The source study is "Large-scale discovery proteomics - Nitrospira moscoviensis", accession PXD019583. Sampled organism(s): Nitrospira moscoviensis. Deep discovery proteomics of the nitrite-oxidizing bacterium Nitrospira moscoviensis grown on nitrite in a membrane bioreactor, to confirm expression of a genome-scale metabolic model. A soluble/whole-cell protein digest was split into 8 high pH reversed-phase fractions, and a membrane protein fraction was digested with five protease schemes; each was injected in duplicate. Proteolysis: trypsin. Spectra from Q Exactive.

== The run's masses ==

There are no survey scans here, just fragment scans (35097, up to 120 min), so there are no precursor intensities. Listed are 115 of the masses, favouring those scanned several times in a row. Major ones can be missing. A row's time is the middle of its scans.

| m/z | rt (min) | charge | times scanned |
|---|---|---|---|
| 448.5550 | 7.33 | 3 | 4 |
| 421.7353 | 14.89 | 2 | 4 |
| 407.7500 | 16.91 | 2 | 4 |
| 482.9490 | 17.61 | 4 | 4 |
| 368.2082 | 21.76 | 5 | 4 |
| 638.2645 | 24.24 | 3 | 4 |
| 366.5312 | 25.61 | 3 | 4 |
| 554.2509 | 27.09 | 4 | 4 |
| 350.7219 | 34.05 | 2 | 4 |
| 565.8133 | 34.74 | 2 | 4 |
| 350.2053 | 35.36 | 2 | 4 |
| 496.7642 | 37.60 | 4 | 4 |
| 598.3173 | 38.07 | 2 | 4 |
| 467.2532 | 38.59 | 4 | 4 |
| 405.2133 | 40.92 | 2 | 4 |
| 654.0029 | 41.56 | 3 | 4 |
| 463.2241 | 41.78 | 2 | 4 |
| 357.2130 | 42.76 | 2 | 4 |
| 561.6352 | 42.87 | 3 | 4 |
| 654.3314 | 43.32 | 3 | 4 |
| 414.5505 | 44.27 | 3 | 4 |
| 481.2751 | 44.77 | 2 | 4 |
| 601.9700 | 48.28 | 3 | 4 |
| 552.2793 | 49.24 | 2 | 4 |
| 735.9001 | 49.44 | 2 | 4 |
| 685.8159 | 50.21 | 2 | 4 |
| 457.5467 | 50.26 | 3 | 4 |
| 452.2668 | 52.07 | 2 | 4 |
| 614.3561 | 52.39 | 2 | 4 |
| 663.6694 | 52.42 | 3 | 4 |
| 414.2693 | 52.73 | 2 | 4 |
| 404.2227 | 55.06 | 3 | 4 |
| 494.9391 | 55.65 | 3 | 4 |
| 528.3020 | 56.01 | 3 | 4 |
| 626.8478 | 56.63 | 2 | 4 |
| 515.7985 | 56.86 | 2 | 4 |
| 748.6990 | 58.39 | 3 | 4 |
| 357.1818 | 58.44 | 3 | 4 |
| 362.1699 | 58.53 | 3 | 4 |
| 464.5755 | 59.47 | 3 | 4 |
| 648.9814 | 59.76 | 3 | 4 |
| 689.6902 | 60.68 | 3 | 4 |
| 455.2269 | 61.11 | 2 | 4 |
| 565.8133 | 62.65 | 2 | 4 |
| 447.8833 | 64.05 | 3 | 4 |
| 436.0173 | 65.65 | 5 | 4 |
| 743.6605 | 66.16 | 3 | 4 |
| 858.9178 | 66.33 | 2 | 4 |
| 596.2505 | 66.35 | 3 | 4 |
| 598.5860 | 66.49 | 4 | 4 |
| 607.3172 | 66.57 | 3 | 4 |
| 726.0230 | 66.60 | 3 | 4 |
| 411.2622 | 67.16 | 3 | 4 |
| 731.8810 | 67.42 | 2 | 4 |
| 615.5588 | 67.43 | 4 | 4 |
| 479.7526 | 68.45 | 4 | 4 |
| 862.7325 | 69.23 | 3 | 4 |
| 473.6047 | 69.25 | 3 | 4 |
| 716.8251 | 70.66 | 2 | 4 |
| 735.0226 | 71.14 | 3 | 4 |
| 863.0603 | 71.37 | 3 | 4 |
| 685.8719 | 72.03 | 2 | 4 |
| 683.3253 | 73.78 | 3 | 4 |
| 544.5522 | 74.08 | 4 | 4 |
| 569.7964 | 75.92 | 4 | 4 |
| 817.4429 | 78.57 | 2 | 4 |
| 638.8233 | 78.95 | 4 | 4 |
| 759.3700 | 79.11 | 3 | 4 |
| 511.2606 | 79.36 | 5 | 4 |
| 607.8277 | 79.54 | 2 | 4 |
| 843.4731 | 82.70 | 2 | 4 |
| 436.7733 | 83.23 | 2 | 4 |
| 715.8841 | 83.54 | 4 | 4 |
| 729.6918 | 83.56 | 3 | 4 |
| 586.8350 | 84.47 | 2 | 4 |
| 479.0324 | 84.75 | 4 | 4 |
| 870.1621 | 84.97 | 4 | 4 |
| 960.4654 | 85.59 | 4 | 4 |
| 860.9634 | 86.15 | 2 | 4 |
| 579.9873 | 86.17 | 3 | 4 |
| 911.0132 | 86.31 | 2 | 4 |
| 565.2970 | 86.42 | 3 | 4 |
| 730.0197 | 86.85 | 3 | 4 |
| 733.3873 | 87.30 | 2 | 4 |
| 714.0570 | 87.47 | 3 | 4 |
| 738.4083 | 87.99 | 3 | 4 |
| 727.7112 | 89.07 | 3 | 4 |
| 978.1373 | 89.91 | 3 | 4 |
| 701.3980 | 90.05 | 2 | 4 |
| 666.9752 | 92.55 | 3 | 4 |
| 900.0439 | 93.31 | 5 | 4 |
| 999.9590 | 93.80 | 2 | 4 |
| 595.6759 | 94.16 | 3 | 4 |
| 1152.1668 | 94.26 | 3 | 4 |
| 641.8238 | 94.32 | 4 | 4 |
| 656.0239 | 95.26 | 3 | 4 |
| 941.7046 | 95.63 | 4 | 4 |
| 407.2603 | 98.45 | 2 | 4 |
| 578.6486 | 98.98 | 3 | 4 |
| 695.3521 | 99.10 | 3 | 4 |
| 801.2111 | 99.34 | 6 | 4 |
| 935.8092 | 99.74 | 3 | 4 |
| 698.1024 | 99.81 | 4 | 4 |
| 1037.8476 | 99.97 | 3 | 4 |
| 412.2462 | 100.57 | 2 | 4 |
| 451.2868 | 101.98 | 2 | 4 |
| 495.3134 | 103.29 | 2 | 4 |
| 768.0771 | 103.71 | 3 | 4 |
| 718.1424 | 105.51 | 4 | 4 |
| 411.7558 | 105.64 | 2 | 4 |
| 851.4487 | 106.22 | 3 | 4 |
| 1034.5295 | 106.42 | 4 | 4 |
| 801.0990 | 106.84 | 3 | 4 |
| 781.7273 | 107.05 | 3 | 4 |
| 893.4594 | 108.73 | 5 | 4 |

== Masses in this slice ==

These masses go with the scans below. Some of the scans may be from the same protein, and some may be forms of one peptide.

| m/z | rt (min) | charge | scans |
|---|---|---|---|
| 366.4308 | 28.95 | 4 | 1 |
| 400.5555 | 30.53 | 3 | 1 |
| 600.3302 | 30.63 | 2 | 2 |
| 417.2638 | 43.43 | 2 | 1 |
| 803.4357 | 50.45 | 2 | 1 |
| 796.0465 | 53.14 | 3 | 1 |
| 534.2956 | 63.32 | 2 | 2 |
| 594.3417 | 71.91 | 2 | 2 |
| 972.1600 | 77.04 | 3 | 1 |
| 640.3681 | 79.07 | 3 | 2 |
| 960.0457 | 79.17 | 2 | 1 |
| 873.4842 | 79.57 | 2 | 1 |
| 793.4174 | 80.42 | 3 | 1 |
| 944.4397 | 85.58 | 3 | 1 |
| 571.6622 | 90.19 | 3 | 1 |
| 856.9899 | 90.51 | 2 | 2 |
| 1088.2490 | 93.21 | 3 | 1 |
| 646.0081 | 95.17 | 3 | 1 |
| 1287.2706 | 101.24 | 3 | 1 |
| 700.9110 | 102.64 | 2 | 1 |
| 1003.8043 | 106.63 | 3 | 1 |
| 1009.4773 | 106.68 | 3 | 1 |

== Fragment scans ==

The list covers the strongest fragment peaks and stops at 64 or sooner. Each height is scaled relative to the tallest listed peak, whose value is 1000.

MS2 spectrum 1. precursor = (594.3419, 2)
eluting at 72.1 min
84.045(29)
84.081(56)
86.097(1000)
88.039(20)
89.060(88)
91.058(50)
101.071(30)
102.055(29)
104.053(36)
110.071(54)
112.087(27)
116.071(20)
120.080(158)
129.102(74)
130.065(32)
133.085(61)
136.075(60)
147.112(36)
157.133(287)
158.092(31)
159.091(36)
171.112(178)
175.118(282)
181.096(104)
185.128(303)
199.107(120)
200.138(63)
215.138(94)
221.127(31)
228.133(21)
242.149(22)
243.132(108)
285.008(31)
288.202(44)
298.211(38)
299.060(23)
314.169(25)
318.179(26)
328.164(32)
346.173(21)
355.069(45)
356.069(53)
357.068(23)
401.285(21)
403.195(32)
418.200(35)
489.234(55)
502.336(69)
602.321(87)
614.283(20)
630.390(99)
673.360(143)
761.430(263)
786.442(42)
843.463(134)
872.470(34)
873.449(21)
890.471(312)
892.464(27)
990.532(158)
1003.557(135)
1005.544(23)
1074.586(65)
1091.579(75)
Labelled peaks: 175.118 (y1 +R), 288.202 (y2 +L), 401.285 (y3 +L), 502.336 (y4 +T), 630.390 (y5 +Q), 761.430 (y6 +M), 890.471 (y7 +E), 1003.557 (y8 +I), 1074.586 (y9 +A), 185.128 (b2 +LA), 298.211 (b3 +I), 158.092 (y1-NH3), 873.449 (y7-NH3), 157.133 (a2), 215.138 (int. TL), 243.132 (int. IE), 314.169 (int. AIE), 84.045 (Imm-E-H2O), 86.097 (Imm-L/I), 101.071 (Imm-Q), 102.055 (Imm-E), 104.053 (Imm-M), 112.087 (Imm-R-NH3)
Match: LAIEMQTLLR (confidence 99%)

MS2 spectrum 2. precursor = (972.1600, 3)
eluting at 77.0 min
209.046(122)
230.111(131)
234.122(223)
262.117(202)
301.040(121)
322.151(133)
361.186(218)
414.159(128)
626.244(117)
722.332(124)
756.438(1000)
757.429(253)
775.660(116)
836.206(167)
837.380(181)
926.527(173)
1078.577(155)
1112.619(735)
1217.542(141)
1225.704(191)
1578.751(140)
Labelled peaks: 756.438 (y8), 926.527 (y10 +GI), 1112.619 (y11 +W), 1225.704 (y12 +I), 230.111 (b2 +QT), 414.159 (b4-H2O)
Match: QTSDQTVLQDHEIGHIWGIPAGTLAAR (confidence 60%)

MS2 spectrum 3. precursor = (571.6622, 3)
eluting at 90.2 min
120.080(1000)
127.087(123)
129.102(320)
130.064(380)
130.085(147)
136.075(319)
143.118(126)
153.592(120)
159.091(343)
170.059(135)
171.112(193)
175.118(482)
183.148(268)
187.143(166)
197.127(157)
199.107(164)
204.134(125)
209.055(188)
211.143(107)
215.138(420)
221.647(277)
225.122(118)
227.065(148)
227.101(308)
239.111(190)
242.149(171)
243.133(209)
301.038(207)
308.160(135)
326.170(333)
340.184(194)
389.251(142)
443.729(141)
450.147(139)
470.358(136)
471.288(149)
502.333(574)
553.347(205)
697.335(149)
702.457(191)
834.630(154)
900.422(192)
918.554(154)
Labelled peaks: 175.118 (y1 +R), 389.251 (y3 +LT), 502.333 (y4 +I), 702.457 (y6 +TV), 243.133 (b2 +EL), 225.122 (b2-H2O), 326.170 (b3-H2O), 215.138 (a2), 340.184 (int. LPE)
Match: ELTLPELSQTVILTR (confidence 90%)

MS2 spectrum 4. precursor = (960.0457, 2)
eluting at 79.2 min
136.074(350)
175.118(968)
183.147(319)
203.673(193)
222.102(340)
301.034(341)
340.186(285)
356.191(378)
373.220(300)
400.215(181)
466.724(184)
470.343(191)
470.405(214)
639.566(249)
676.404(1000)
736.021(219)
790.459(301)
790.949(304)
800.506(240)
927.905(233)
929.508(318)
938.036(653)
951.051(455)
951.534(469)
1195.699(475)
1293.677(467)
Labelled peaks: 175.118 (y1 +R), 373.220 (y3 +PT), 1195.699 (y11), 676.404 (y12(2+) +R), 790.459 (y14(2+) +LD), 340.186 (b3 +LPE), 356.191 (y3-NH3), 183.147 (a2), 951.051 (precursor-H2O(2+)), 951.534 (precursor-NH3(2+))
Match: LPELDRPLGEVLLTPTR (confidence 90%)

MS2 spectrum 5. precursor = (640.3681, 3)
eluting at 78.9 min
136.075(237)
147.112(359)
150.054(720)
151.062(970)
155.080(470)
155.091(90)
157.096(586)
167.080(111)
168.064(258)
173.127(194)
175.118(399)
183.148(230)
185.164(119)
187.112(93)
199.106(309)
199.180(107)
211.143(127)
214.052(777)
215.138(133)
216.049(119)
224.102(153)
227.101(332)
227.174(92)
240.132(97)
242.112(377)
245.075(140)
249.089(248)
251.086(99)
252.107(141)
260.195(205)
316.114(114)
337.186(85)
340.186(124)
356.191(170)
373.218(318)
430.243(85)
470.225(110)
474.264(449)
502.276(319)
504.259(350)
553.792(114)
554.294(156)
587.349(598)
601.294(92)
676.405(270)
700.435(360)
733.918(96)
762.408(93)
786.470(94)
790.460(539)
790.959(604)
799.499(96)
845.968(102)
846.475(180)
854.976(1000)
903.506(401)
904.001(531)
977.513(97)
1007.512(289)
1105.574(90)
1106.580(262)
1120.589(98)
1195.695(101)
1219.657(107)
Same neutral mass as scan 4, in a different charge state and at about the same time. The peaks in common include that scan's b3, y1, y3, y11, y12(2+) and y14(2+).
Labelled peaks: 175.118 (y1 +R), 373.218 (y3 +PT), 187.112 (y3(2+)), 474.264 (y4 +T), 587.349 (y5 +L), 700.435 (y6 +L), 799.499 (y7 +V), 1195.695 (y11), 676.405 (y12(2+) +R), 733.918 (y13(2+) +D), 790.460 (y14(2+) +L), 854.976 (y15(2+) +E), 903.506 (y16(2+) +P), 211.143 (b2 +LP), 340.186 (b3 +E), 1120.589 (b10), 1219.657 (b11 +V), 356.191 (y3-NH3), 845.968 (y15-H2O(2+)), 846.475 (y15-NH3(2+)), 183.148 (a2), 790.959 (y14(2+) isotope), 904.001 (y16(2+) isotope)
Match: LPELDRPLGEVLLTPTR (confidence 99%)

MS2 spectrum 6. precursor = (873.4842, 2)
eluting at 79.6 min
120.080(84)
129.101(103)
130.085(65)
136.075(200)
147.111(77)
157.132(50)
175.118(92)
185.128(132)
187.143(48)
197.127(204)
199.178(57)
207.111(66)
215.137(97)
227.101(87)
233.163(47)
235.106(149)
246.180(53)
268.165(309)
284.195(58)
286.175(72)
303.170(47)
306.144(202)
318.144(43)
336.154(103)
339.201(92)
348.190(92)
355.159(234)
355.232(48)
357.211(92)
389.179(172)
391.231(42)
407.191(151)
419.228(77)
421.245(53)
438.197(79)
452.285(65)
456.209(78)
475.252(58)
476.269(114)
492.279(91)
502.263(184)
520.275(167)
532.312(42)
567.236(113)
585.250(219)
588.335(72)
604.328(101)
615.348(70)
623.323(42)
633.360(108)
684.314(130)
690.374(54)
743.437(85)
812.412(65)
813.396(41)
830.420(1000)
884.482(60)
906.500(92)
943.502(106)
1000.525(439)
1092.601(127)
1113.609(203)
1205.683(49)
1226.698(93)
Labelled peaks: 147.111 (y1 +K), 246.180 (y2 +V), 476.269 (y4 +TE), 604.328 (y5 +Q), 830.420 (y7 +PE), 943.502 (y8 +I), 1000.525 (y9 +G), 1113.609 (y10 +I), 1226.698 (y11 +L), 215.137 (b2 +LT), 286.175 (b3 +A), 520.275 (b5 +YA), 633.360 (b6 +L), 129.101 (y1-H2O), 130.085 (y1-NH3), 357.211 (y3-H2O), 812.412 (y7-H2O), 813.396 (y7-NH3), 197.127 (b2-H2O), 268.165 (b3-H2O), 502.263 (b5-H2O), 615.348 (b6-H2O), 187.143 (a2), 492.279 (a5), 157.132 (int. AL-CO), 185.128 (int. AL), 207.111 (int. AY-CO), 227.101 (int. PE), 235.106 (int. AY), 284.195 (int. LIG), 306.144 (int. AYA), 318.144 (int. TAY-H2O), 336.154 (int. TAY), 348.190 (int. YAL), 355.159 (int. PEQ), 355.232 (int. ALIG), 407.191 (int. TAYA), 419.228 (int. AYAL), 456.209 (int. PEQT), 585.250 (int. PEQTE), 684.314 (int. PEQTEV), 136.075 (Imm-Y)
Match: LTAYALIGIPEQTEVK (confidence 99%)

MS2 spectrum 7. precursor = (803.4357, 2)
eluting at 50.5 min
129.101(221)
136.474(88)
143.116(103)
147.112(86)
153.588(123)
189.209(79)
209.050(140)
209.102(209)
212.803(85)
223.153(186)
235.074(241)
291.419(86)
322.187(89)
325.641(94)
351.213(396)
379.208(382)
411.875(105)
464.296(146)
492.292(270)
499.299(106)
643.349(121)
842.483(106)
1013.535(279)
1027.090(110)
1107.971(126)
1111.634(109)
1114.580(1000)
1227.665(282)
Labelled peaks: 499.299 (y4), 1013.535 (y10), 1114.580 (y11 +T), 1227.665 (y12 +I), 379.208 (b4), 492.292 (b5 +I), 143.116 (a2), 351.213 (a4), 464.296 (a5), 209.102 (int. AH), 322.187 (int. LAH)
Match: GLAHITGGGITENLPR (confidence 90%)

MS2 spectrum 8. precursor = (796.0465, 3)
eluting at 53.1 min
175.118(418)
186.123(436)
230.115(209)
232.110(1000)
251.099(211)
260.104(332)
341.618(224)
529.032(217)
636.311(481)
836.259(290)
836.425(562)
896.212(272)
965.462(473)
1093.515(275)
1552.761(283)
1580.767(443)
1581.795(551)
Labelled peaks: 175.118 (y1 +R), 636.311 (y6), 836.425 (y8 +SI), 965.462 (y9 +E), 1093.515 (y10 +Q), 260.104 (b2 +C(cam)V), 232.110 (a2)
Match: C(cam)VSGTKPITTM(ox)TQESIAAMTSR (confidence 90%)

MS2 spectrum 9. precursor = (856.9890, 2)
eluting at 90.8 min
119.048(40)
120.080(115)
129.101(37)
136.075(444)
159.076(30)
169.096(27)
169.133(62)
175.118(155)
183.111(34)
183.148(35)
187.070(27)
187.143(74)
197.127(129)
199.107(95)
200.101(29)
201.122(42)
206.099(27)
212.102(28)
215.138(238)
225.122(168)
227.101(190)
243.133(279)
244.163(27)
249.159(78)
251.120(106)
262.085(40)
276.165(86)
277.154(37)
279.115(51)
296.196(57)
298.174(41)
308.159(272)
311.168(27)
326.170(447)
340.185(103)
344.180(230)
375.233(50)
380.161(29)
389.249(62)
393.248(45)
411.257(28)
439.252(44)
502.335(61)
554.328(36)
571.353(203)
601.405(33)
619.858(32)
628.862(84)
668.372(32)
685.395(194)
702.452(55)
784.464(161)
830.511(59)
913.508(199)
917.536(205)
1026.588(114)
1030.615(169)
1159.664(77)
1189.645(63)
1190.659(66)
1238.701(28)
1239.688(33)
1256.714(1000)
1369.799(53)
The same neutral mass as scan 3, in a different charge state. Recurring here: scan 3's b2, y1, y3, y4 and y6.
Labelled peaks: 175.118 (y1 +R), 276.165 (y2 +T), 389.249 (y3 +L), 502.335 (y4 +I), 601.405 (y5 +V), 702.452 (y6 +T), 830.511 (y7 +Q), 917.536 (y8 +S), 1030.615 (y9 +L), 1159.664 (y10 +E), 1256.714 (y11 +P), 628.862 (y11(2+)), 1369.799 (y12 +L), 685.395 (y12(2+)), 243.133 (b2 +EL), 344.180 (b3 +T), 1238.701 (y11-H2O), 1239.688 (y11-NH3), 619.858 (y11-H2O(2+)), 225.122 (b2-H2O), 326.170 (b3-H2O), 439.252 (b4-H2O), 215.138 (a2), 183.111 (int. LS-H2O), 199.107 (int. PE-CO), 201.122 (int. LS), 227.101 (int. PE), 340.185 (int. LPE)
Match: ELTLPELSQTVILTR (confidence 99%)

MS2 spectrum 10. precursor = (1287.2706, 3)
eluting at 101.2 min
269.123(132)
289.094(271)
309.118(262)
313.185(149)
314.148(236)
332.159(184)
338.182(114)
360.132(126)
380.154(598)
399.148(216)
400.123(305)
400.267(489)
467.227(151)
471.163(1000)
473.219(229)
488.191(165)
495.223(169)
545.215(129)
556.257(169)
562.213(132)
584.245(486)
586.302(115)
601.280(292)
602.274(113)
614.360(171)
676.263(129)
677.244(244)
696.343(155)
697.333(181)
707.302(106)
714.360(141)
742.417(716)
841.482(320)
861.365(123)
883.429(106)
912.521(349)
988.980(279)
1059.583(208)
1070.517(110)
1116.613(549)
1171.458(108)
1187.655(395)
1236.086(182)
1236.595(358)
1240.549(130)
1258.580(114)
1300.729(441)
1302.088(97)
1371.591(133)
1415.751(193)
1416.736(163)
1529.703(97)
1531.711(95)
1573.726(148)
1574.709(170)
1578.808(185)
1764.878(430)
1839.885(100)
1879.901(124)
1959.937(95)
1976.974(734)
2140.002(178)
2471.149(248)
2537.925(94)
Labelled peaks: 400.267 (y3 +RPK), 614.360 (y5 +VD), 742.417 (y7 +GA), 841.482 (y8 +V), 912.521 (y9 +A), 1059.583 (y10 +F), 1116.613 (y11 +G), 1187.655 (y12 +A), 1300.729 (y13 +L), 1415.751 (y14 +D), 1578.808 (y15 +Y), 1764.878 (y17 +GE), 1879.901 (y18 +D), 1976.974 (y19 +P), 988.980 (y19(2+)), 2140.002 (y20 +Y), 1070.517 (y20(2+)), 2471.149 (y23 +PSF), 1236.086 (y23(2+)), 488.191 (b5), 601.280 (b6 +L), 714.360 (b7 +I), 1258.580 (b13), 1573.726 (b16 +MPS), 1959.937 (y19-NH3), 399.148 (b4-H2O), 400.123 (b4-NH3), 471.163 (b5-NH3), 584.245 (b6-NH3), 696.343 (b7-H2O), 697.333 (b7-NH3), 1240.549 (b13-H2O), 1371.591 (b14-H2O), 289.094 (int. AGC(cam)), 314.148 (int. PSF-H2O), 332.159 (int. PSF), 360.132 (int. AGC(cam)A), 495.223 (int. PSFY), 562.213 (int. PDGEY), 707.302 (int. PSFYPD), 1236.595 (y23(2+) isotope)
Match: QAGC(cam)ALIGGETAEMPSFYPDGEYDLAGFAVGAVDRPK (confidence 99%)

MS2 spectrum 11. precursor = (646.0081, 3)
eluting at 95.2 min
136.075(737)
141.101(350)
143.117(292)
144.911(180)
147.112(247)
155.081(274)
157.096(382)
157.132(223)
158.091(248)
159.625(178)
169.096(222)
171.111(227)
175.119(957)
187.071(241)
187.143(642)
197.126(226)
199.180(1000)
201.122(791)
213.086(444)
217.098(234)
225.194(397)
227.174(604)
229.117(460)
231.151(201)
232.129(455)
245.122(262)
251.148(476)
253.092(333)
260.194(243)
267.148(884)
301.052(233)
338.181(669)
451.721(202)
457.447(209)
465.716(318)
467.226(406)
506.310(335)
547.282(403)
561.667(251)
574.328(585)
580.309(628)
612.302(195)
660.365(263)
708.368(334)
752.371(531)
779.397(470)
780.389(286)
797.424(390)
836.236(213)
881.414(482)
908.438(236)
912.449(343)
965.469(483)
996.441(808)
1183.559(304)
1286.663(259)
Labelled peaks: 175.119 (y1 +R), 338.181 (y2 +Y), 467.226 (y3 +E), 580.309 (y4 +L), 708.368 (y5 +Q), 779.397 (y6 +A), 908.438 (y7 +E), 965.469 (y8 +G), 1183.559 (y10 +AF), 227.174 (b2 +LL), 158.091 (y1-NH3), 199.180 (a2), 136.075 (Imm-Y)
Match: LLLLDSPAFGEAQLEYR selected as M+1 (confidence 99%)

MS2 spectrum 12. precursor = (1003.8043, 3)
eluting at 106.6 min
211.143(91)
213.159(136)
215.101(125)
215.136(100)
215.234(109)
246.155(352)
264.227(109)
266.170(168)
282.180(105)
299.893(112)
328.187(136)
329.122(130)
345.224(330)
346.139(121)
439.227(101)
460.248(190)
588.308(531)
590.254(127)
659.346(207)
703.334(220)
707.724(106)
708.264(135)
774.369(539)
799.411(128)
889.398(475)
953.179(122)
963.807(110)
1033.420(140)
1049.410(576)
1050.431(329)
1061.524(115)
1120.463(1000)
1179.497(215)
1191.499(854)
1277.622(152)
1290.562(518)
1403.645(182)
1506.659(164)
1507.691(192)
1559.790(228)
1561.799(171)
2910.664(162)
Labelled peaks: 246.155 (y2 +AR), 345.224 (y3 +V), 460.248 (y4 +D), 588.308 (y5 +Q), 703.334 (y6 +D), 774.369 (y7 +A), 889.398 (y8 +D), 1049.410 (y9 +C(cam)), 1120.463 (y10 +A), 1191.499 (y11 +A), 1290.562 (y12 +V), 1403.645 (y13 +I), 346.139 (b3 +VMD), 708.264 (b7), 1179.497 (b11), 1506.659 (b14 +IVD), 1033.420 (b10-H2O), 213.159 (int. IV), 215.101 (int. VD), 215.136 (int. TL), 328.187 (int. IVD)
Match: VMDSSGMTLEQIVDVIVAAC(cam)DADQDVAR selected as M+1 (confidence 98%)

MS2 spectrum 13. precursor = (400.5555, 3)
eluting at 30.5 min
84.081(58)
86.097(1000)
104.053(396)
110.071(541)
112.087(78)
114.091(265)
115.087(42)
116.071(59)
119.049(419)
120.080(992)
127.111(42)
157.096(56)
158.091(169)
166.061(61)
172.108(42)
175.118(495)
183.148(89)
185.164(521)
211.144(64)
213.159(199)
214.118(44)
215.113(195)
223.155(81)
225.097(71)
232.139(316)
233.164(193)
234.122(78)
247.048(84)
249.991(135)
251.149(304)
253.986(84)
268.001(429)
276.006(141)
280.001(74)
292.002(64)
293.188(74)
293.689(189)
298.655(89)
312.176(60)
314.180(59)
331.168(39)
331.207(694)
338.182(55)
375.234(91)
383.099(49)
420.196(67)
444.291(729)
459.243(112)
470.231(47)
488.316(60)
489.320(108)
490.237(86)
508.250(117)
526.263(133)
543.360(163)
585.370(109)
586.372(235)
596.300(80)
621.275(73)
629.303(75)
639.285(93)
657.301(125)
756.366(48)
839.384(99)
Labelled peaks: 175.118 (y1 +R), 232.139 (y2 +G), 331.207 (y3 +V), 444.291 (y4 +L), 543.360 (y5 +V), 251.149 (b2 +LH), 338.182 (b3 +S), 526.263 (b5 +TS), 657.301 (b6 +M), 756.366 (b7 +V), 158.091 (y1-NH3), 215.113 (y2-NH3), 314.180 (y3-NH3), 508.250 (b5-H2O), 639.285 (b6-H2O), 223.155 (a2), 629.303 (a6), 157.096 (int. VG), 185.164 (int. VL-CO), 213.159 (int. VL), 225.097 (int. HS), 86.097 (Imm-L/I), 104.053 (Imm-M), 110.071 (Imm-H), 112.087 (Imm-R-NH3)
Match: LHSTSMVLVGR (confidence 99%)

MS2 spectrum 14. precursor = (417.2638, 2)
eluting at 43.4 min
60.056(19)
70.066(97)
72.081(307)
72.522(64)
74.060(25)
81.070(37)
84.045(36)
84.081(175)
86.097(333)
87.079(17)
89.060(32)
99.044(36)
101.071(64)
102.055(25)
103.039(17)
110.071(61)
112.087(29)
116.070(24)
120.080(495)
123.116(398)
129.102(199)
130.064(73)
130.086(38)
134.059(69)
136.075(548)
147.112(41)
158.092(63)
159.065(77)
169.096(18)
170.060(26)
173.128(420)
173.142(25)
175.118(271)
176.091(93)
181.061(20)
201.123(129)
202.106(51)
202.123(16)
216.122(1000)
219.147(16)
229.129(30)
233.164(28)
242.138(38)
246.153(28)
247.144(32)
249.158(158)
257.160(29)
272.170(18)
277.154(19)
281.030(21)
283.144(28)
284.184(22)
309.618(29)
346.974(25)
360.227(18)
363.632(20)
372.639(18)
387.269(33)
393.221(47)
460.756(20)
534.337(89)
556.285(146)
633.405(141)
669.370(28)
Labelled peaks: 175.118 (y1 +R), 387.269 (y3 +IV), 534.337 (y4 +F), 633.405 (y5 +V), 201.123 (b2 +TV), 158.092 (y1-NH3), 257.160 (y2-NH3), 74.060 (a1), 173.128 (a2), 360.227 (int. VFI), 72.081 (Imm-V), 86.097 (Imm-L/I), 112.087 (Imm-R-NH3), 120.080 (Imm-F), 202.123 (b2 isotope)
Match: TVVFIVR (confidence 98%)

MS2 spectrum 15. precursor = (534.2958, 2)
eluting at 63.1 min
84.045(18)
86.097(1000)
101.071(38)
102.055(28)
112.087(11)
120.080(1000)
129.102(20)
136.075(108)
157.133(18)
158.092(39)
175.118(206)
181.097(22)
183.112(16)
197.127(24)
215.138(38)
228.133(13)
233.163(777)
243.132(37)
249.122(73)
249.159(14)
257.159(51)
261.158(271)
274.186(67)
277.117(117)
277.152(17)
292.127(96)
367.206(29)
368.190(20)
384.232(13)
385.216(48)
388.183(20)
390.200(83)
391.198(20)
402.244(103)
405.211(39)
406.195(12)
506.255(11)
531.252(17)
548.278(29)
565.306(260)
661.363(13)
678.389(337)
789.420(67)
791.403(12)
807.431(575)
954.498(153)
Labelled peaks: 175.118 (y1 +R), 274.186 (y2 +V), 402.244 (y3 +Q), 565.306 (y4 +Y), 678.389 (y5 +L), 807.431 (y6 +E), 954.498 (y7 +F), 261.158 (b2 +LF), 390.200 (b3 +E), 158.092 (y1-NH3), 257.159 (y2-NH3), 384.232 (y3-H2O), 385.216 (y3-NH3), 548.278 (y4-NH3), 661.363 (y5-NH3), 789.420 (y6-H2O), 233.163 (a2), 215.138 (int. EL-CO), 228.133 (int. QV), 243.132 (int. EL), 249.122 (int. FE-CO), 249.159 (int. LY-CO), 277.117 (int. FE), 277.152 (int. LY), 292.127 (int. YQ), 388.183 (int. ELY-H2O), 391.198 (int. YQV), 405.211 (int. LYQ), 406.195 (int. ELY), 84.045 (Imm-E-H2O), 86.097 (Imm-L/I), 101.071 (Imm-Q), 102.055 (Imm-E), 112.087 (Imm-R-NH3), 120.080 (Imm-F), 136.075 (Imm-Y)
Match: LFELYQVR (confidence 99%)

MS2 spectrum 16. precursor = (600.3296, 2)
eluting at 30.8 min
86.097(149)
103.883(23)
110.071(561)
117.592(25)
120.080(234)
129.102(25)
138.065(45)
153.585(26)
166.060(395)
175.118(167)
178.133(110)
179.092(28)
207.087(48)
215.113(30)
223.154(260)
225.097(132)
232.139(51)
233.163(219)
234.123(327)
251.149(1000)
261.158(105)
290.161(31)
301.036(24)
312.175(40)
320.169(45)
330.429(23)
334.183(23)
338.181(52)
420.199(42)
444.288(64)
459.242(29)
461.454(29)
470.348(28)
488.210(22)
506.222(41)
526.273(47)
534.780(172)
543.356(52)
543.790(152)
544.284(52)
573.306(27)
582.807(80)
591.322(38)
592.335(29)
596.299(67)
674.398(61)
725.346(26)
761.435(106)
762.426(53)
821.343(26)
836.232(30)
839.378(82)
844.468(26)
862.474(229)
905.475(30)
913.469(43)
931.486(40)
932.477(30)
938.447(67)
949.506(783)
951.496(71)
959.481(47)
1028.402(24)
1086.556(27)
Same neutral mass as scan 13, in a different charge state and at about the same time. The peaks in common include scan 13's b2, b3, y1, y2, y4 and y5.
Labelled peaks: 175.118 (y1 +R), 232.139 (y2 +G), 444.288 (y4 +LV), 543.356 (y5 +V), 674.398 (y6 +M), 761.435 (y7 +S), 862.474 (y8 +T), 949.506 (y9 +S), 1086.556 (y10 +H), 543.790 (y10(2+)), 251.149 (b2 +LH), 338.181 (b3 +S), 215.113 (y2-NH3), 844.468 (y8-H2O), 931.486 (y9-H2O), 932.477 (y9-NH3), 534.780 (y10-H2O(2+)), 320.169 (b3-H2O), 223.154 (a2), 591.322 (precursor-H2O(2+)), 207.087 (int. HS-H2O), 225.097 (int. HS), 86.097 (Imm-L/I), 110.071 (Imm-H)
Match: LHSTSMVLVGR (confidence 99%)

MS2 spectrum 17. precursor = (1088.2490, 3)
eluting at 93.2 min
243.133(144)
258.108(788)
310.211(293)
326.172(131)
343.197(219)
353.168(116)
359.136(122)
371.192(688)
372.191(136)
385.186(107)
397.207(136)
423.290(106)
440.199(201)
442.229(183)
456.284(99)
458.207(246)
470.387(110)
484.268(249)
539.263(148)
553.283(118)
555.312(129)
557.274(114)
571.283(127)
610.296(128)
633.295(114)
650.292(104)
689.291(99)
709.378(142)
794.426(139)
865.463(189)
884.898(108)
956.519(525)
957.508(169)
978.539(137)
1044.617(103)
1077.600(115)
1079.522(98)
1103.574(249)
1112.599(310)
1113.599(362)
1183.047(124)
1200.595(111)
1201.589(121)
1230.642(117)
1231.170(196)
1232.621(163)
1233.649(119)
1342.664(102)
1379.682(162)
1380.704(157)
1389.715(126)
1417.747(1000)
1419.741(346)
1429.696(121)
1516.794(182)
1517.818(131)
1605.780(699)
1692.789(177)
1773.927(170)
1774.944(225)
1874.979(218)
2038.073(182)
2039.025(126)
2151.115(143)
Labelled peaks: 794.426 (y7), 865.463 (y8 +A), 978.539 (y9 +I), 1077.600 (y10 +V), 1417.747 (y13 +PNE), 709.378 (y13(2+)), 1516.794 (y14 +V), 1773.927 (y17 +GSL), 1874.979 (y18 +T), 2038.073 (y19 +Y), 2151.115 (y20 +L), 1389.715 (y26(2+)), 258.108 (b3 +GAE), 371.192 (b4 +L), 484.268 (b5 +I), 555.312 (b6 +A), 1380.704 (y26-H2O(2+)), 2039.025 (b20-NH3), 343.197 (a4), 310.211 (int. PIV), 458.207 (int. SC(cam)PI), 1774.944 (y17 isotope)
Match: GAELIASC(cam)PIVLYTGSLVPNEVIAHARPDAK selected as M+1 (confidence 90%)

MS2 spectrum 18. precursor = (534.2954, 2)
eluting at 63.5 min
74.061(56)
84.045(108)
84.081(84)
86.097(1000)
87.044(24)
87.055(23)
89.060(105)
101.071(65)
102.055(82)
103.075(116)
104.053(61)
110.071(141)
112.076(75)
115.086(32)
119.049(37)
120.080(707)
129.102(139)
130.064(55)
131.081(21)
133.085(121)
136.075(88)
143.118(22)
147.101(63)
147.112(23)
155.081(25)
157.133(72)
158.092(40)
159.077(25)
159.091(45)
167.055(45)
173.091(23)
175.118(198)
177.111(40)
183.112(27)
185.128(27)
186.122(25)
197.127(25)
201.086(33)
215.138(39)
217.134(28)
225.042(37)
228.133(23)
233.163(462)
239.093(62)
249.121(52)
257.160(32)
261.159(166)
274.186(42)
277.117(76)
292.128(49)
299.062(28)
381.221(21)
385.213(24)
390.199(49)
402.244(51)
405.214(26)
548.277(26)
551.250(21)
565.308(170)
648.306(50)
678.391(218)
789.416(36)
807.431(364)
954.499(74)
Same precursor as scan 15 and at about the same time. Recurring here: that scan's b3, y1, y2, y3, y4, y5, y6 and y7.
Labelled peaks: 175.118 (y1 +R), 274.186 (y2 +V), 402.244 (y3 +Q), 565.308 (y4 +Y), 678.391 (y5 +L), 807.431 (y6 +E), 954.499 (y7 +F), 261.159 (b2 +LF), 390.199 (b3 +E), 158.092 (y1-NH3), 257.160 (y2-NH3), 385.213 (y3-NH3), 548.277 (y4-NH3), 789.416 (y6-H2O), 233.163 (a2), 228.133 (int. QV), 249.121 (int. FE-CO), 277.117 (int. FE), 292.128 (int. YQ), 405.214 (int. LYQ), 84.045 (Imm-E-H2O), 86.097 (Imm-L/I), 101.071 (Imm-Q), 102.055 (Imm-E), 120.080 (Imm-F), 136.075 (Imm-Y)
Match: LFELYQVR (confidence 99%)

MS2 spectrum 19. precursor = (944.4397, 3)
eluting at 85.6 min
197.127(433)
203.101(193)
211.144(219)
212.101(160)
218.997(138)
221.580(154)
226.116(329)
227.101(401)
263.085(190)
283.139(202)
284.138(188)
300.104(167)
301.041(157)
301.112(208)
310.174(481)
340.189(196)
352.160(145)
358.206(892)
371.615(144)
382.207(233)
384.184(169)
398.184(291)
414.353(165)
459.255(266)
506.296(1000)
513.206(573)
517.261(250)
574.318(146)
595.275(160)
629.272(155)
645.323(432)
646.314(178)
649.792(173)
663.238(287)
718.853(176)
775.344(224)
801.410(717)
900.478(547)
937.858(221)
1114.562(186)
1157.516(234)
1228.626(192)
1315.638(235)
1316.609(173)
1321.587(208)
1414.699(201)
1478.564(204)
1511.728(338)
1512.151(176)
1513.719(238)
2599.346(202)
Labelled peaks: 358.206 (y3 +PNK), 459.255 (y4 +T), 645.323 (y6 +GE), 801.410 (y8 +GV), 900.478 (y9 +V), 1114.562 (y11 +DV), 1228.626 (y12 +N), 1414.699 (y13 +W), 1511.728 (y14 +P), 663.238 (b6), 1157.516 (b11), 203.101 (a2), 283.139 (int. GPQ), 382.207 (int. GPQV), 398.184 (int. PWN), 513.206 (int. PWND)
Match: TESGC(cam)QIGPQVYPWNDVVGVGETPNK (confidence 90%)

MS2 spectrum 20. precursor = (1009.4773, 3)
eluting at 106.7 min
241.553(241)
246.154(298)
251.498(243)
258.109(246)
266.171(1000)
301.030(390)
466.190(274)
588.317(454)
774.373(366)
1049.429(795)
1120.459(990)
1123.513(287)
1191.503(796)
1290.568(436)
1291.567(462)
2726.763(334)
Labelled peaks: 246.154 (y2 +AR), 588.317 (y5 +QDV), 774.373 (y7 +AD), 1049.429 (y9 +C(cam)D), 1120.459 (y10 +A), 1191.503 (y11 +A), 1290.568 (y12 +V), 1291.567 (b12-NH3), 258.109 (int. EQ)
Match: VM(ox)DSSGMTLEQIVDVIVAAC(cam)DADQDVAR selected as M+2 (confidence 45%); else VMDSSGM(ox)TLEQIVDVIVAAC(cam)DADQDVAR selected as M+2 (confidence 45%)
These differ only in where the modification sits.

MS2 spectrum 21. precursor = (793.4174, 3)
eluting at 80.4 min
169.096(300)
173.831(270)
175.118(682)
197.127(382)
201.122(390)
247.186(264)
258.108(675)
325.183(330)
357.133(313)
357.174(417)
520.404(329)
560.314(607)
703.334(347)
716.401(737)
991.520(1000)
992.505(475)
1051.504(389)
Labelled peaks: 175.118 (y1 +R), 560.314 (y5), 716.401 (y7 +GV), 991.520 (y10 +SST), 258.108 (b2 +EQ), 201.122 (int. LS), 703.334 (int. PPHELE)
Match: EQIPPHELETIVSSTGVLSQGR selected as M+1 (confidence 60%)

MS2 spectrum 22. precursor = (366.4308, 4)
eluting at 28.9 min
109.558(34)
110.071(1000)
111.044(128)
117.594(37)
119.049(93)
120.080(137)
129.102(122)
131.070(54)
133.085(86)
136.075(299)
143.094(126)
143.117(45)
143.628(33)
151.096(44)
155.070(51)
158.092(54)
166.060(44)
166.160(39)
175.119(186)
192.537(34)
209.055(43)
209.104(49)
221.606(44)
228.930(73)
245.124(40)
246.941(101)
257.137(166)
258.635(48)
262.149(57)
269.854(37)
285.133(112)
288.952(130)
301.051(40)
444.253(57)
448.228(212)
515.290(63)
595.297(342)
Labelled peaks: -
Match: unassigned

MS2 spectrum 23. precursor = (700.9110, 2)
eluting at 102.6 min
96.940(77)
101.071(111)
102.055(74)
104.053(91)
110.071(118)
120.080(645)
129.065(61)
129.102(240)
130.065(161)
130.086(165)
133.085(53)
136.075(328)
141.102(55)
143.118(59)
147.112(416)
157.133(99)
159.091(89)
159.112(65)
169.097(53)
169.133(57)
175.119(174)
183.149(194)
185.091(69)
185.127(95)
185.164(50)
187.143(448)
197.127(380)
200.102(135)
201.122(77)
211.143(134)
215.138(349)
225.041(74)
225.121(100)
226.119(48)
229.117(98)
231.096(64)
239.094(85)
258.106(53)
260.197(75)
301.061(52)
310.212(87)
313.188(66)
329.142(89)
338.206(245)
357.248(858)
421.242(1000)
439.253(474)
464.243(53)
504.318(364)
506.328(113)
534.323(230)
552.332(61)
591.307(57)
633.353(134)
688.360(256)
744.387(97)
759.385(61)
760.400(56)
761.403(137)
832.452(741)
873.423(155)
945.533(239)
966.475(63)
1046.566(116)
Labelled peaks: 147.112 (y1 +K), 260.197 (y2 +I), 357.248 (y3 +P), 504.318 (y4 +F), 633.353 (y5 +E), 832.452 (y7 +AQ), 945.533 (y8 +L), 129.102 (y1-H2O), 130.086 (y1-NH3), 744.387 (y6-NH3), 225.121 (b2-NH3), 338.206 (b3-NH3), 439.253 (b4-NH3), 552.332 (b5-NH3), 101.071 (a1), 157.133 (int. LA-CO), 183.149 (int. PI-CO), 185.127 (int. LA), 187.143 (int. LT-CO), 197.127 (int. LT-H2O), 200.102 (int. AQ), 211.143 (int. PI), 215.138 (int. LT), 258.106 (int. QE), 313.188 (int. LAQ), 329.142 (int. AQE), 102.055 (Imm-E), 120.080 (Imm-F)
Match: QILTLAQEFPIK (confidence 99%)

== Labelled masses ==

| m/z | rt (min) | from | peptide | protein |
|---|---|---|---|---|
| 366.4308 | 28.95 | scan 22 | unknown | - |
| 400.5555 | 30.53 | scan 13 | LHSTSMVLVGR | cobM |
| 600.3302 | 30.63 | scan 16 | LHSTSMVLVGR | cobM |
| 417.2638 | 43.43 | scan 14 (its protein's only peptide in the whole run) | TVVFIVR | Uncharacterized protein (A0A0K2GAS9) (rests on one peptide) |
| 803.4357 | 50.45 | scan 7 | GLAHITGGGITENLPR | purM |
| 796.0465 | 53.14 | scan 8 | C(cam)VSGTKPITTM(ox)TQESIAAMTSR | Uncharacterized protein (A0A0K2GDC5) |
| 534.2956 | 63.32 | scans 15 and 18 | LFELYQVR | Uncharacterized protein (A0A0K2GCW2) |
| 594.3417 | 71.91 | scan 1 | LAIEMQTLLR | Uncharacterized protein (A0A0K2GDC5) |
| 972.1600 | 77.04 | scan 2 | QTSDQTVLQDHEIGHIWGIPAGTLAAR (uncertain) | Uncharacterized protein (A0A0K2GDC5), if the peptide is right |
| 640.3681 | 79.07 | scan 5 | LPELDRPLGEVLLTPTR | purM |
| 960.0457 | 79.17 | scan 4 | LPELDRPLGEVLLTPTR | purM |
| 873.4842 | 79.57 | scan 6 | LTAYALIGIPEQTEVK | Uncharacterized protein (A0A0K2GDC5) |
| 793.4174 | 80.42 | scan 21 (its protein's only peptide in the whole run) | EQIPPHELETIVSSTGVLSQGR selected as M+1 (uncertain) | acrB, if the peptide is right (rests on one peptide) |
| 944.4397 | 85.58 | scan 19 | TESGC(cam)QIGPQVYPWNDVVGVGETPNK | Uncharacterized protein (A0A0K2G6Q0) |
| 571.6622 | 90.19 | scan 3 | ELTLPELSQTVILTR | cobM |
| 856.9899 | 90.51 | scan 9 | ELTLPELSQTVILTR | cobM |
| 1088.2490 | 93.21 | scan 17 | GAELIASC(cam)PIVLYTGSLVPNEVIAHARPDAK selected as M+1 | cobM |
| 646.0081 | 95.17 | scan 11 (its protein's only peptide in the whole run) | LLLLDSPAFGEAQLEYR selected as M+1 | Uncharacterized protein (A0A0K2GAS9) (rests on one peptide) |
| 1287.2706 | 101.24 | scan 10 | QAGC(cam)ALIGGETAEMPSFYPDGEYDLAGFAVGAVDRPK | purM |
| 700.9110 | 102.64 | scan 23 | QILTLAQEFPIK | purM |
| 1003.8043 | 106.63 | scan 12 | VMDSSGMTLEQIVDVIVAAC(cam)DADQDVAR selected as M+1 | cobM |
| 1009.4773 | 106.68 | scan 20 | VM(ox)DSSGMTLEQIVDVIVAAC(cam)DADQDVAR selected as M+2 (site uncertain) | cobM |

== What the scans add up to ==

- Scans 1, 6 and 8: 3 peptides of Uncharacterized protein (NITMOv2_2530, A0A0K2GDC5). These scans cover residues 57-78, 166-175 and 283-298 of its 394 residues. Scan 2 may belong here too.
- Scans 3, 9, 12, 13, 16, 17 and 20: 4 peptides of Precorrin-4 C(11)-methyltransferase (cobM, A0A0K2GAQ3). These scans cover residues 20-78, 123-137 and 216-226 of its 263 residues.
- Scans 4, 5, 7, 10 and 23: 4 peptides of Phosphoribosylformylglycinamidine cyclo-ligase (purM, A0A0K2G9D1). These scans cover residues 128-164, 209-225 and 230-257 of its 345 residues.
- Scans 11 and 14: 2 peptides of Uncharacterized protein (NITMOv2_1626, A0A0K2GAS9). These scans cover residues 121-137 and 345-351 of its 406 residues.